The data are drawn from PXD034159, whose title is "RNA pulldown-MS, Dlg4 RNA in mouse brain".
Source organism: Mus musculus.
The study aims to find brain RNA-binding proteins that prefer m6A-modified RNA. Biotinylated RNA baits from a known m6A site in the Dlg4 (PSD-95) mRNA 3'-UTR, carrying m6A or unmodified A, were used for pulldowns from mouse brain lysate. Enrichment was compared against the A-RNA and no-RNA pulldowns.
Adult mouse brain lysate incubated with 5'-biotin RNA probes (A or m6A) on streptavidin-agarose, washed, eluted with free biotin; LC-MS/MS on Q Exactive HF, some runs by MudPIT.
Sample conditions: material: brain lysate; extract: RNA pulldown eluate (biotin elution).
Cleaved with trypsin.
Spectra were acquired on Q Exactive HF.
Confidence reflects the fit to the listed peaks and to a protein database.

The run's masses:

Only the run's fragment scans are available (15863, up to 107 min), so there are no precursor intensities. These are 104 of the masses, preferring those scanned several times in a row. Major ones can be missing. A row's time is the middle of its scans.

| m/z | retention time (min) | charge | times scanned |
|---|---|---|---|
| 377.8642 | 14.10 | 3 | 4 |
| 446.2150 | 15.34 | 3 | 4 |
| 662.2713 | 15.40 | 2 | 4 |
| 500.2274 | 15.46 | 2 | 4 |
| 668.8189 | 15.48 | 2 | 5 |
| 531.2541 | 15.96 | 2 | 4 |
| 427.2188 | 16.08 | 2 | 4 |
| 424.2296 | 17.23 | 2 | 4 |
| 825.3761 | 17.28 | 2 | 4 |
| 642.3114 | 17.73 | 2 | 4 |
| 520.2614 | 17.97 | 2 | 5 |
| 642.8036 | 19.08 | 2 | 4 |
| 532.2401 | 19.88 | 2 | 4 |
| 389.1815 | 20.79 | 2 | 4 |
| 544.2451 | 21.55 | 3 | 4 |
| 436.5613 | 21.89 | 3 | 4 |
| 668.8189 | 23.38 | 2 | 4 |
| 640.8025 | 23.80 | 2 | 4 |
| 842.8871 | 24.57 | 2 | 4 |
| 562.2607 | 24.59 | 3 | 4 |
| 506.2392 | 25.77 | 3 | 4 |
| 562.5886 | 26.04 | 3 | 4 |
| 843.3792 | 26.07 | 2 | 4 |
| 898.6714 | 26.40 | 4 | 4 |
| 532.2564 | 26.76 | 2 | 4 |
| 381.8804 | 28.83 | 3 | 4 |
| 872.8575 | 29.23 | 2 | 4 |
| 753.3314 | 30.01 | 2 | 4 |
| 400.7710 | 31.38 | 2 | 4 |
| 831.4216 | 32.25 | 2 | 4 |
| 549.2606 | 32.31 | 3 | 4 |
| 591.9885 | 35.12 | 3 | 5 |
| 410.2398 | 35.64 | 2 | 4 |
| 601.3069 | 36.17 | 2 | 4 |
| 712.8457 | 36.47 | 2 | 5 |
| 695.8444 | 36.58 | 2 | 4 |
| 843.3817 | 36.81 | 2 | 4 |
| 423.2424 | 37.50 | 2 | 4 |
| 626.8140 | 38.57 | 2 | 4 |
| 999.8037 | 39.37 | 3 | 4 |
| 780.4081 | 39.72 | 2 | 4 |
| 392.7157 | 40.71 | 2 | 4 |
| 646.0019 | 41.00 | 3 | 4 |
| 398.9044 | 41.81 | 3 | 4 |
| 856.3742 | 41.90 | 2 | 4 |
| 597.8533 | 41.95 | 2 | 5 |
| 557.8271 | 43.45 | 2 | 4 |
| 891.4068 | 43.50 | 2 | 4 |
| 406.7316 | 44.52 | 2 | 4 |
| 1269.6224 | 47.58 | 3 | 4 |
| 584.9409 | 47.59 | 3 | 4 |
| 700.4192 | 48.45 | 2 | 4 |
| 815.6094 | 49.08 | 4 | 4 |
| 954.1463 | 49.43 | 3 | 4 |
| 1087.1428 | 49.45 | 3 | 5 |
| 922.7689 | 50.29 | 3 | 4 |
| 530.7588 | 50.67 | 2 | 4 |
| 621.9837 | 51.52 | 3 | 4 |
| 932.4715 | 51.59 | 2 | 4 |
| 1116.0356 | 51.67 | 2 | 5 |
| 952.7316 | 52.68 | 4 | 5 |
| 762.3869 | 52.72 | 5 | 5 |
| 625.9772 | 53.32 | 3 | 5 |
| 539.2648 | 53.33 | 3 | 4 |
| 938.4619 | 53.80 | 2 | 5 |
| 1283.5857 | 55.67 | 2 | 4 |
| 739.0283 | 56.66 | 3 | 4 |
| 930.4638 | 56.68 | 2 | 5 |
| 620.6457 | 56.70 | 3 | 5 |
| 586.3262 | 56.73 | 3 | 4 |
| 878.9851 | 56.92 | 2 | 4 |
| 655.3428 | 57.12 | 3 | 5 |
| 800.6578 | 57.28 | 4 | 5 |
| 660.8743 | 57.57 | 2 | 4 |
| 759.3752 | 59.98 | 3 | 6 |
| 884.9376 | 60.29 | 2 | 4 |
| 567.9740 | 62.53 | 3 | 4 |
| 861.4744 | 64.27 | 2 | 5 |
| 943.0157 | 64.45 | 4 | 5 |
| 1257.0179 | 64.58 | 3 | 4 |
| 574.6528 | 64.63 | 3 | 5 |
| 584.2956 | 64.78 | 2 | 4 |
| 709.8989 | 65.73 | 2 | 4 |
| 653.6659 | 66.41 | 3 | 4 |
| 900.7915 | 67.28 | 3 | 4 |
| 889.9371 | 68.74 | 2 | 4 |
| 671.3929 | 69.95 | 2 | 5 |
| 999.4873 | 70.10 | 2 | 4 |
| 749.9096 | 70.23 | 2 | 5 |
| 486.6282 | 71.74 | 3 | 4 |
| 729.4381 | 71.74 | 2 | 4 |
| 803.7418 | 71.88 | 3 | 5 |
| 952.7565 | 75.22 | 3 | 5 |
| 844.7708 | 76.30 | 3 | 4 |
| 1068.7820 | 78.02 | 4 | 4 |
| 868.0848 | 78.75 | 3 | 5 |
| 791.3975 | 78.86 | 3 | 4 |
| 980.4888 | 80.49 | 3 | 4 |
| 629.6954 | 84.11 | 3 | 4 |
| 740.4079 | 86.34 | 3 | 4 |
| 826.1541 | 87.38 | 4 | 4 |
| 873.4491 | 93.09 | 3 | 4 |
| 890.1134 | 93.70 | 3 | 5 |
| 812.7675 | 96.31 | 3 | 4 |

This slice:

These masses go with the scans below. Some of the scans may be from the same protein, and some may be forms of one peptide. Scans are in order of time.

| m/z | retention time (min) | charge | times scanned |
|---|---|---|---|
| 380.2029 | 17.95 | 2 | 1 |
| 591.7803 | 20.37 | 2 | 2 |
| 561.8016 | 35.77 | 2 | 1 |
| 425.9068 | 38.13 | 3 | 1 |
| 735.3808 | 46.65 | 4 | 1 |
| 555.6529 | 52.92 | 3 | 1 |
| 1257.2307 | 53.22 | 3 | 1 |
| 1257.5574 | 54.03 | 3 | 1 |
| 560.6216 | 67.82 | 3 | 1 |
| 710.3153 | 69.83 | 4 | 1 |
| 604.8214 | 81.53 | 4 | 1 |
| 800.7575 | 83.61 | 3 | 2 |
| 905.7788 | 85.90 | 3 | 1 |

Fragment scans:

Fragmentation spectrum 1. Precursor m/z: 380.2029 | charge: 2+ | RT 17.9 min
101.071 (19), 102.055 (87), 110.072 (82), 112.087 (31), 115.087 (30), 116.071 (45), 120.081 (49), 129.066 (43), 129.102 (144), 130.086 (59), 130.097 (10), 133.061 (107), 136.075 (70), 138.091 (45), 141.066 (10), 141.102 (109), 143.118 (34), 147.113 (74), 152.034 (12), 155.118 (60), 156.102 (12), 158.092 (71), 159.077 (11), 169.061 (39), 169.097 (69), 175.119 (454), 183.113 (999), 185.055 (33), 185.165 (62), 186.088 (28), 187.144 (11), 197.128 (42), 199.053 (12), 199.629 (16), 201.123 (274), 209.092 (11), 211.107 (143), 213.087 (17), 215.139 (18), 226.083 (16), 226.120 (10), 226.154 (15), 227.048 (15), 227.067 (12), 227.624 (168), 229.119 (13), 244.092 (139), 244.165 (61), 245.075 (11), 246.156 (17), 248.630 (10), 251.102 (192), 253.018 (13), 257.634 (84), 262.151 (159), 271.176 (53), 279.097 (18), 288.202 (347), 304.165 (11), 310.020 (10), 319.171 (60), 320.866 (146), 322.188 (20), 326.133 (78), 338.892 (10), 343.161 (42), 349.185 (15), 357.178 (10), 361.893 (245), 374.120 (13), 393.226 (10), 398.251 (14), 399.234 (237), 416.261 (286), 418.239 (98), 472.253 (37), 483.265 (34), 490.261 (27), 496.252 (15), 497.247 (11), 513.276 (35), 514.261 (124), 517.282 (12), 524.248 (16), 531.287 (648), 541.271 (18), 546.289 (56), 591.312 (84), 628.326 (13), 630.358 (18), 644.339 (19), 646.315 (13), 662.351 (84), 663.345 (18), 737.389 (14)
Ion assignments:
mz,ion
102.06,immonium E
112.09,immonium R-17
158.09,y1-17
175.12,y1
183.11,b2-18
201.12,b2
227.62,y4-18^2
246.16,y2
472.25,y4
541.27,y5-18
Peptide: TVSPEAR, probability 85%
From: Rad50 protein (Rad50, Q99M38)

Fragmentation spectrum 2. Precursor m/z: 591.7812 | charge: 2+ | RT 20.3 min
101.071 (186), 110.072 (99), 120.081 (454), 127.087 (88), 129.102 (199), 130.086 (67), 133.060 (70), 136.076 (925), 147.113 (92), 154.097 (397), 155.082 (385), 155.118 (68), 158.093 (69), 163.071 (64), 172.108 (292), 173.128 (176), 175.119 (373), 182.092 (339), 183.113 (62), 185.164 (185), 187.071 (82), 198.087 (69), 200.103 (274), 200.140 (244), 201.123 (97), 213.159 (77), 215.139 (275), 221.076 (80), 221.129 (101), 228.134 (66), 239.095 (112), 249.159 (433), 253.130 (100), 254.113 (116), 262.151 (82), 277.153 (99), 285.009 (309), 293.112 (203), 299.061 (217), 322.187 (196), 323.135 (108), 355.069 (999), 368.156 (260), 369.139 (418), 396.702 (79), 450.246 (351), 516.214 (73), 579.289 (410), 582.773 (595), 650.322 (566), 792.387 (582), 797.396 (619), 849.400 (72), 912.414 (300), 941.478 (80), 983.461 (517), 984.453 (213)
Ion assignments:
mz,ion
101.07,a1
120.08,immonium F
158.09,y1-17
172.11,a2
175.12,y1
182.09,b2-18
187.07,internal-AD
200.10,b2
253.13,b3-18
254.11,b3-17
322.19,y2
368.16,b4-18
369.14,b4-17
450.25,y3
516.21,b5-17
579.29,y4
582.77,parent-18^2
650.32,y5
797.40,y6
912.41,y7
983.46,y8
Peptide: QAADFAEQFR, probability 99%
From: CDKN2AIP N-terminal-like protein (Cdkn2aipnl, Q9D211)

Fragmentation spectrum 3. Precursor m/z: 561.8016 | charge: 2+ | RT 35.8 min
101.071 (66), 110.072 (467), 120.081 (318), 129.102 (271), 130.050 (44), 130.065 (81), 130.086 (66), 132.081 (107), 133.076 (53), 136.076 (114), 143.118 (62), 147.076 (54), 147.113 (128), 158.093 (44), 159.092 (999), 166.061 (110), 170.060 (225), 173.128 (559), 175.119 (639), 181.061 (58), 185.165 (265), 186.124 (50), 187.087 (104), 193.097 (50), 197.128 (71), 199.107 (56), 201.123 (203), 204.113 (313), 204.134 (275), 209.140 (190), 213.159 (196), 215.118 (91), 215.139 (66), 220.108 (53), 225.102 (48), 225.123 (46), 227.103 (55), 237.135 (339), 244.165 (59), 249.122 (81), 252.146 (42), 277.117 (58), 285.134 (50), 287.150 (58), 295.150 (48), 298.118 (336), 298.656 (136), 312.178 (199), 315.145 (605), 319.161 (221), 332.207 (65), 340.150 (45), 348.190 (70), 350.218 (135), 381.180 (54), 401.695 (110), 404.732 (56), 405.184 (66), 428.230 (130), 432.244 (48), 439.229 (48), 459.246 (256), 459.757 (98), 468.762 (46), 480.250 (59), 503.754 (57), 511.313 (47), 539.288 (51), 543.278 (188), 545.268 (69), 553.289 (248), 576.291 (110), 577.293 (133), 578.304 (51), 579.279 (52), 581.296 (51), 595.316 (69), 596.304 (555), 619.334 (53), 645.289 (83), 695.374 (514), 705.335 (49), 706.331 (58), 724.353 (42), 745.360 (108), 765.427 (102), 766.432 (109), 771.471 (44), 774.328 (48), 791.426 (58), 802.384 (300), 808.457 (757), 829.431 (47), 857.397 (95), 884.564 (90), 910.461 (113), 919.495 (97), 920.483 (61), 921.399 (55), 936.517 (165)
Ion assignments:
mz,ion
101.07,immonium Q
110.07,immonium H
120.08,immonium F
158.09,y1-17
159.09,immonium W
175.12,y1
185.17,internal-IV-28
213.16,internal-IV
285.13,internal-HF
287.15,a2
295.15,y2-17
298.12,b2-17
298.66,y4^2
312.18,y2
315.15,b2
348.19,y5^2
404.73,y6^2
428.23,b3
459.25,y3
468.76,y7^2
553.29,parent-17^2
579.28,y4-17
596.30,y4
695.37,y5
791.43,y6-17
808.46,y6
919.50,y7-17
936.52,y7
Peptide: WQIVHFHR, probability 99%
From: Calcium/calmodulin-dependent protein kinase type II subunit alpha (Camk2a, P11798)
Probably co-isolated: HVLSGTLGIPEHTYR/3 at m/z 560.63, with b2 237.14, b3 350.22, y3 439.23, y4 576.29, b6 595.32, y5 705.34, b8 765.43, y6 802.38

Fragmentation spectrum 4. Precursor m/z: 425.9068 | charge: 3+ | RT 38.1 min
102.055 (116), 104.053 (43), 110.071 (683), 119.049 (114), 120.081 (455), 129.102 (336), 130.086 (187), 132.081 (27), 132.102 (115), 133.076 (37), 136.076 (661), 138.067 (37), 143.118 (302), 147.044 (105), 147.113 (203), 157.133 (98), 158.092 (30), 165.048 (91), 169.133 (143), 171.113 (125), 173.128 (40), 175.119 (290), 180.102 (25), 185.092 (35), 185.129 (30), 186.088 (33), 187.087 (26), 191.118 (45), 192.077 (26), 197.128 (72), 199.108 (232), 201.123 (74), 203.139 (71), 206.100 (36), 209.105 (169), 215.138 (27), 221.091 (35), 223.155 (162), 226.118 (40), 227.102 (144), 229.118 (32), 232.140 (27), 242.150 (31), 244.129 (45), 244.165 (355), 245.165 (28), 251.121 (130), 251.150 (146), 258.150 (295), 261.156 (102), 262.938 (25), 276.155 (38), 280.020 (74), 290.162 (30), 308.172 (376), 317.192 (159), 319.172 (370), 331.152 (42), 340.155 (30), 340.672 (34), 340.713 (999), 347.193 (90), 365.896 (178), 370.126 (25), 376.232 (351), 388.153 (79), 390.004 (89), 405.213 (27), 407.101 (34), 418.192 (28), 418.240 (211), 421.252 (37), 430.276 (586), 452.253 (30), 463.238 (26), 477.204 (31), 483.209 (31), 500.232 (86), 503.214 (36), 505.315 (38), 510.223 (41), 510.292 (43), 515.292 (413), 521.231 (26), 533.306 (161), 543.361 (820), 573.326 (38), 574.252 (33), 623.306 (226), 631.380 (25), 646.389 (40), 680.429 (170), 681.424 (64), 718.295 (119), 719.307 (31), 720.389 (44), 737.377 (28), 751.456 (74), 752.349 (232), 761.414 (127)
Ion assignments:
mz,ion
136.08,immonium Y
158.09,y1-17
175.12,y1
232.14,y2
258.15,y5^2
319.17,y3
418.24,y4
505.32,a5
515.29,y5
533.31,b5
646.39,b6
761.41,b7
Peptide: KYGLALDPVSGR, probability 99%
From: Protein bassoon (Bsn, O88737)

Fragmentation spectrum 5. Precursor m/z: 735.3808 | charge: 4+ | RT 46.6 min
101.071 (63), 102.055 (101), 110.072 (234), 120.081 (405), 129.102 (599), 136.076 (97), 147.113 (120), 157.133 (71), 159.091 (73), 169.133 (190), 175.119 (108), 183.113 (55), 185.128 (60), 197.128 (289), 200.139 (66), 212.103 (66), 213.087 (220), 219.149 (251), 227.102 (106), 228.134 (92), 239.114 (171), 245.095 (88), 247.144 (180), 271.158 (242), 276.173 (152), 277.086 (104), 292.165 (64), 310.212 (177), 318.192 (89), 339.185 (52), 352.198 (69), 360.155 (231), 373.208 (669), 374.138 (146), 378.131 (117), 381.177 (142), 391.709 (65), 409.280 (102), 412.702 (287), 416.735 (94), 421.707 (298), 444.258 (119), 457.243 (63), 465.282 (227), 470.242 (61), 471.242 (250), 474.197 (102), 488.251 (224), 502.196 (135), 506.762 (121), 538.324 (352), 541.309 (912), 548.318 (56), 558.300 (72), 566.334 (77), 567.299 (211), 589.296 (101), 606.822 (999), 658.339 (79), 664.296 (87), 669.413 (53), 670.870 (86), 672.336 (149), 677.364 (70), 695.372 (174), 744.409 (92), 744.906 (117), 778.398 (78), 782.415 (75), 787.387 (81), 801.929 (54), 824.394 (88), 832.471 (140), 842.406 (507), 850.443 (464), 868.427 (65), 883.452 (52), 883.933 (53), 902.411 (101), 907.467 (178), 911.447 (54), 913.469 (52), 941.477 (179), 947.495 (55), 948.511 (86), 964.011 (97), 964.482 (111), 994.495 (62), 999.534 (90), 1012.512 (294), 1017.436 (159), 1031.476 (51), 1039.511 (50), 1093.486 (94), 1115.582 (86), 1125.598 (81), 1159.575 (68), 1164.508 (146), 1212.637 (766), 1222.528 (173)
Ion assignments:
mz,ion
102.06,immonium E
110.07,immonium H
120.08,immonium F
136.08,immonium Y
157.13,internal-AL-28
175.12,y1
185.13,internal-AL
200.14,internal-LN-28
212.10,internal-NP
213.09,internal-PD
228.13,internal-LN
239.11,b2
271.16,y5^2
276.17,internal-FK
277.09,internal-EM(ox)
292.17,internal-YK
339.19,b6-18^2
352.20,b3
360.16,internal-PDF
378.13,internal-TEM(ox)
381.18,internal-PPAD
412.70,b7-18^2
416.74,y7^2
421.71,b7^2
444.26,y4
465.28,b4
471.24,b8^2
474.20,internal-NPDF
488.25,internal-PDFK
506.76,b9^2
541.31,y5
548.32,b5-18
558.30,y10^2
566.33,b5
567.30,y15^3
606.82,y11^2
670.87,y12^2
672.34,internal-PPADYK
677.36,b6-18
695.37,b6
744.41,y13^2
744.91,y13^2 iso1
824.39,b7-18
832.47,y7
842.41,b7
850.44,y15^2
907.47,y16^2
941.48,b8
947.50,y8
948.51,b9-64
964.01,y17^2
994.50,b9-18
999.53,y18^2
1012.51,b9
1115.58,y10
1125.60,b10
1212.64,y11
Peptide: HTLITEM(ox)VALNPDFKPPADYKPPATR, probability 99%
From: Splicing factor 1 (Sf1, Q64213)

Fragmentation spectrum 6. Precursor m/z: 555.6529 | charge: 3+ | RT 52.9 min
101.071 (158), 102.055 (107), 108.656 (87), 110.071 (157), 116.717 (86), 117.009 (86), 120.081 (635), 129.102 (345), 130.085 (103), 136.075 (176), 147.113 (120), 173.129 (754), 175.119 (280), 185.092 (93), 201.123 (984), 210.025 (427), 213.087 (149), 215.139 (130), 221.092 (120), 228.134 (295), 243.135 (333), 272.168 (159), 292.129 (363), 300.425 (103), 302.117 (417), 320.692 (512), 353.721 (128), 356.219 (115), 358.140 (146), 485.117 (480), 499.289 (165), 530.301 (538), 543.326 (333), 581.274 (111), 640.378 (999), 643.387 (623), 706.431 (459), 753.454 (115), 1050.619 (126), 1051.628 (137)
Ion assignments:
mz,ion
173.13,a2
175.12,y1
201.12,b2
272.17,y5^2
302.12,internal-PGM(ox)
320.69,y6^2
543.33,y5
640.38,y6
753.45,y7
Peptide: TVIPGM(ox)PTVIPPGLTR, probability 90%
From: Splicing factor 1 (Sf1, Q64213)

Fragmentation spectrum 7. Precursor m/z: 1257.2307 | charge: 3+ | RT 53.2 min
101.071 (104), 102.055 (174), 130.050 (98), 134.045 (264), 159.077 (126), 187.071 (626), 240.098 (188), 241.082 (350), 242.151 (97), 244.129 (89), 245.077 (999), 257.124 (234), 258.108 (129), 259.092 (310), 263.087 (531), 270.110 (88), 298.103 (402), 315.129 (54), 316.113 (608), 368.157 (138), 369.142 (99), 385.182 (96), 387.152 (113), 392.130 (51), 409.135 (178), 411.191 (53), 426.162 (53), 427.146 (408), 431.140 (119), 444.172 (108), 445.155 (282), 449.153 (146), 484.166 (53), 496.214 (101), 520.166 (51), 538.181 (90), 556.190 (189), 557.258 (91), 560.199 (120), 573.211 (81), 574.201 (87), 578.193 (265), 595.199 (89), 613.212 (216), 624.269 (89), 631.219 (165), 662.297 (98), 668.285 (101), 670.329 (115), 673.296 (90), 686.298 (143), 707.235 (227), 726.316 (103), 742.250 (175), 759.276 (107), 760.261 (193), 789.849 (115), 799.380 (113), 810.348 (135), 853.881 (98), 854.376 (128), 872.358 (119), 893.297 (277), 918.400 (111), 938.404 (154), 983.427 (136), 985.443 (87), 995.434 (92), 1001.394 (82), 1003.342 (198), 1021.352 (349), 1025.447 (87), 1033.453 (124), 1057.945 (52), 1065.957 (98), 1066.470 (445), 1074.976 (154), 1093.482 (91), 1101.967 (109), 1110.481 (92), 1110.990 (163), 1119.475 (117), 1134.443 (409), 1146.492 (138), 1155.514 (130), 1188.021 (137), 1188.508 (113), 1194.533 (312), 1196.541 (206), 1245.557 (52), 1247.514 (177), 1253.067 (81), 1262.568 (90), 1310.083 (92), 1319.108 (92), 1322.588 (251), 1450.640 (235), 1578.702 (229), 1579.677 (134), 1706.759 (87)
Ion assignments:
mz,ion
101.07,immonium Q
102.06,immonium E
134.05,y1
159.08,internal-GE-28
187.07,internal-GE
240.10,internal-EQ-18
241.08,internal-EE-18
242.15,internal-QL
244.13,internal-TAA
245.08,y2-18
257.12,internal-QQ
258.11,internal-EQ
259.09,internal-EE
263.09,y2
298.10,internal-GEE-18
315.13,internal-QGE
316.11,internal-GEE
369.14,internal-QEE-18
385.18,internal-QQQ
387.15,internal-QEE
392.13,y3
431.14,y4-18
444.17,internal-QGEE
445.16,internal-GEEE
449.15,y4
578.19,y5
673.30,b6
707.24,y6
789.85,b13^2
810.35,b7
853.88,b14^2
854.38,b14^2 iso1
893.30,y8
918.40,b15^2
938.40,b8
1003.34,y9-18
1021.35,y9
1033.45,b17^2
1066.47,b9
1074.98,b18-18^2
1110.48,b19-18^2
1110.99,b19-17^2
1119.48,b19^2
1134.44,y10
1146.49,b20-17^2
1194.53,b10
1196.54,b21-18^2
1247.51,y11
1253.07,b22-18^2
1310.08,b23-17^2
1322.59,b11
1450.64,b12
1578.70,b13
1706.76,b14
Peptide: AAC(cam)EQLHQQQQQQQEETTAATLLLQGEEEGEED, probability 99%
From: Transcriptional activator protein Pur-alpha (Pura, P42669)

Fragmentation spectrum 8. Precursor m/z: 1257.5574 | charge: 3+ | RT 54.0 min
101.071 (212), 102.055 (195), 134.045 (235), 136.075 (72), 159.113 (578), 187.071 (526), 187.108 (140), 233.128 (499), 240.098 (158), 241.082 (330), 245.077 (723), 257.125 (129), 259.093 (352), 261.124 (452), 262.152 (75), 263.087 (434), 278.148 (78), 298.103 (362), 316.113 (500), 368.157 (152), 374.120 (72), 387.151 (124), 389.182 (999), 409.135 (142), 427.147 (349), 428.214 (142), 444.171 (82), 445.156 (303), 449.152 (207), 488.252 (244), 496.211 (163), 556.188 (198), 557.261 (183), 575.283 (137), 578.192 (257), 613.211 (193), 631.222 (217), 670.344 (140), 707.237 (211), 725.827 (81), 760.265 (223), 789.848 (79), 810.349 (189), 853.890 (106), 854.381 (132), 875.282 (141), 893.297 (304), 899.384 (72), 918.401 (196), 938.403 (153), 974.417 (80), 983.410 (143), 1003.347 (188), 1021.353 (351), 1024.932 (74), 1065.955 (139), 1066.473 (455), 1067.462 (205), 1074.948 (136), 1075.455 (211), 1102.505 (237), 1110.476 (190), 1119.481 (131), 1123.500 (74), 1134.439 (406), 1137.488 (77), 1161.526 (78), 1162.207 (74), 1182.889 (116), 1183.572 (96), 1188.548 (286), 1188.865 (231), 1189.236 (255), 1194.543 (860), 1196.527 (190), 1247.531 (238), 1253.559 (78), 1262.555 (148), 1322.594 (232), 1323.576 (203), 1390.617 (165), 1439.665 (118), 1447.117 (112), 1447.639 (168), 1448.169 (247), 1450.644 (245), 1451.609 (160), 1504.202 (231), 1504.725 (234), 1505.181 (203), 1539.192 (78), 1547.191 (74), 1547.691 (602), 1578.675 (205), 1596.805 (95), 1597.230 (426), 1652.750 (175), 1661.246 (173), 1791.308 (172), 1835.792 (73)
Ion assignments:
mz,ion
101.07,immonium Q
102.06,immonium E
134.05,y1
245.08,y2-18
263.09,y2
298.10,internal-GEE-18
316.11,internal-GEE
374.12,y3-18
387.15,internal-QEE
428.21,internal-LQGE
444.17,internal-QGEE
445.16,internal-GEEE
449.15,y4
578.19,y5
707.24,y6
725.83,b12^2
789.85,b13^2
810.35,b7
853.89,b14^2
875.28,y8-18
893.30,y8
918.40,b15^2
938.40,b8
974.42,b16-17^2
1003.35,y9-18
1021.35,y9
1024.93,b17-17^2
1066.47,b9
1075.46,b18-17^2
1110.48,b19-18^2
1119.48,b19^2
1134.44,y10
1194.54,b10
1196.53,b21-18^2
1247.53,y11
1253.56,b22-17^2
1322.59,b11
1450.64,b12
1597.23,y28-17^2
1652.75,b29-17^2
1661.25,b29^2
1835.79,b15
Peptide: AAC(cam)EQLHQQQQQQQEETTAATLLLQGEEEGEED with an M+1 precursor, probability 35%; or AAC(cam)EQLHQQQQQQQ(deam)EETTAATLLLQGEEEGEED, probability 20%; or AAC(cam)EQLHQQQQQQ(deam)QEETTAATLLLQGEEEGEED, probability 5%
From: Transcriptional activator protein Pur-alpha (Pura, P42669), if the peptide is right

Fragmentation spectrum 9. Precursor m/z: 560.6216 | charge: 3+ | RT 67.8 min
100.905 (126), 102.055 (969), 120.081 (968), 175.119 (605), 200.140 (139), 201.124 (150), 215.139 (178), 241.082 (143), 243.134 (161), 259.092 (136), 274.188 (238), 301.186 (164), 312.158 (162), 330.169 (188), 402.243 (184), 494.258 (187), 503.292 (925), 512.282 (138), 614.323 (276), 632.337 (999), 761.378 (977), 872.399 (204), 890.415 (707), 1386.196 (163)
Ion assignments:
mz,ion
102.06,immonium E
120.08,immonium F
175.12,y1
201.12,internal-SI
215.14,internal-IE-28
241.08,internal-EE-18
243.13,internal-IE
259.09,internal-EE
274.19,y2
402.24,y3
503.29,y4
614.32,y5-18
632.34,y5
761.38,y6
872.40,y7-18
890.42,y7
Peptide: FSIESLLEEETQVR, probability 99%
From: Sorbin and SH3 domain-containing protein 2 (Sorbs2, Q3UTJ2)

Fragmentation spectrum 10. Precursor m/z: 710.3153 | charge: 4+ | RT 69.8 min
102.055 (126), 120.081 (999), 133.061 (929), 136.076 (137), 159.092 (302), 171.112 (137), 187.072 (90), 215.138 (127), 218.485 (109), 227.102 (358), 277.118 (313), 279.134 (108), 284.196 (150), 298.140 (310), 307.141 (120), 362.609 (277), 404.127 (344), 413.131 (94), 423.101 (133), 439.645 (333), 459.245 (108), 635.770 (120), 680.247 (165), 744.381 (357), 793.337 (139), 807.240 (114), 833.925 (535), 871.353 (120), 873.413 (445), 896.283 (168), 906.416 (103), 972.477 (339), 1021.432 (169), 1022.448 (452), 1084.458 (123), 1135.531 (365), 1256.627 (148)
Ion assignments:
mz,ion
102.06,immonium E
120.08,immonium F
423.10,b3
459.25,y3
744.38,y6
807.24,b7-18
833.93,y15^2
873.41,y7
896.28,b8
972.48,y8
1256.63,y11
Peptide: M(ox)C(cam)DPGM(ox)TAFEPEALGNLVEGLDFHR, probability 90%
From: Calcium/calmodulin-dependent protein kinase type II subunit alpha (Camk2a, P11798)
Probably co-isolated: LGILDLLDEEC(cam)K/2 at m/z 709.37, with b2 171.11, b3 284.20, y2 307.14, y5 680.25, y6 793.34, y7 906.42

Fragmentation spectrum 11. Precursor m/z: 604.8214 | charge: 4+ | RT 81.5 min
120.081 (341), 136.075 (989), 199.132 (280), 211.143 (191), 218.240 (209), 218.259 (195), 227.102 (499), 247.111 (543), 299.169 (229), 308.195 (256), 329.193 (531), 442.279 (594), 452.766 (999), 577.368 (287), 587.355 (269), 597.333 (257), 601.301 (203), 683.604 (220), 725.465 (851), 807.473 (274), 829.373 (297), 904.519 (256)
Ion assignments:
mz,ion
120.08,immonium F
136.08,immonium Y
211.14,internal-IP
227.10,internal-PE
247.11,b2
329.19,y3
442.28,y4
601.30,internal-PEINF
725.47,y7
829.37,b7
Peptide: VM(ox)IPQDEYPEINFVGLLIGPR, probability 90%
From: Splicing factor 1 (Sf1, Q64213)

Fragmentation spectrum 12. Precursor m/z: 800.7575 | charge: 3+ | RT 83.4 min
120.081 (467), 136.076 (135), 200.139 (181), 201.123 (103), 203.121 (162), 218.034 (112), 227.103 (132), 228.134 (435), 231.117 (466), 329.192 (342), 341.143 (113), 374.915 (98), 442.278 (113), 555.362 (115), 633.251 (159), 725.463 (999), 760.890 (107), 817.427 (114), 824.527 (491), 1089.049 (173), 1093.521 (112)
Compared with scan 11, the neutral mass is about 16.01 Da lighter. The peaks in common include scan 11's y3, y4 and y7.
Ion assignments:
mz,ion
120.08,immonium F
136.08,immonium Y
200.14,internal-IN-28
203.12,a2
227.10,internal-PE
228.13,internal-IN
231.12,b2
329.19,y3
341.14,internal-PQD
442.28,y4
555.36,y5
633.25,internal-PQDEY
725.46,y7
824.53,y8
Peptide: VMIPQDEYPEINFVGLLIGPR, probability 90%
From: Splicing factor 1 (Sf1, Q64213)

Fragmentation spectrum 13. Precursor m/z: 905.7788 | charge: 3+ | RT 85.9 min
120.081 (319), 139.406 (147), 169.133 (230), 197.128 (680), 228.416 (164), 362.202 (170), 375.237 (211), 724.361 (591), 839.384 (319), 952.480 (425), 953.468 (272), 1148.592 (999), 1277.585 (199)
Ion assignments:
mz,ion
120.08,immonium F
197.13,b2-18
362.20,b3
375.24,y3
724.36,y6
839.38,y7
952.48,y8
1148.59,y10
Peptide: TLFFSPAPDSFDLEPVLDSFDLSR, probability 90%
From: Selenocysteine-specific elongation factor (Eefsec, Q9JHW4)

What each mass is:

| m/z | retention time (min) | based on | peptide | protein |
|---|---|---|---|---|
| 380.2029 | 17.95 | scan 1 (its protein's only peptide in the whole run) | TVSPEAR | Rad50 (rests on one peptide) |
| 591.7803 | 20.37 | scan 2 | QAADFAEQFR | Cdkn2aipnl |
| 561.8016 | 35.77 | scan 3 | WQIVHFHR | Camk2a |
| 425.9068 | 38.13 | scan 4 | KYGLALDPVSGR | Bsn |
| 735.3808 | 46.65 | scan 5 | HTLITEM(ox)VALNPDFKPPADYKPPATR | Sf1 |
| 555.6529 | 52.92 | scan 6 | TVIPGM(ox)PTVIPPGLTR | Sf1 |
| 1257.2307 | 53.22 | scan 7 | AAC(cam)EQLHQQQQQQQEETTAATLLLQGEEEGEED | Pura |
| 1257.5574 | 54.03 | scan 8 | AAC(cam)EQLHQQQQQQQEETTAATLLLQGEEEGEED with an M+1 precursor (only a guess) | Pura, if the peptide is right |
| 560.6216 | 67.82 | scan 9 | FSIESLLEEETQVR | Sorbs2 |
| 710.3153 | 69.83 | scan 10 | M(ox)C(cam)DPGM(ox)TAFEPEALGNLVEGLDFHR | Camk2a |
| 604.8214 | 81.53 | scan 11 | VM(ox)IPQDEYPEINFVGLLIGPR | Sf1 |
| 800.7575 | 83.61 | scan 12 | VMIPQDEYPEINFVGLLIGPR | Sf1 |
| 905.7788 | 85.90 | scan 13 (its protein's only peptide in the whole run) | TLFFSPAPDSFDLEPVLDSFDLSR | Eefsec (rests on one peptide) |

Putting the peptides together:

- Scans 3 and 10: 2 peptides of Calcium/calmodulin-dependent protein kinase type II subunit alpha (Camk2a, P11798). These scans cover residues 372-396 and 462-469 of its 478 residues.
- Scans 5, 6, 11 and 12: 3 peptides of Splicing factor 1 (Sf1, Q64213). These scans cover residues 31-46, 110-135 and 140-160 of its 653 residues.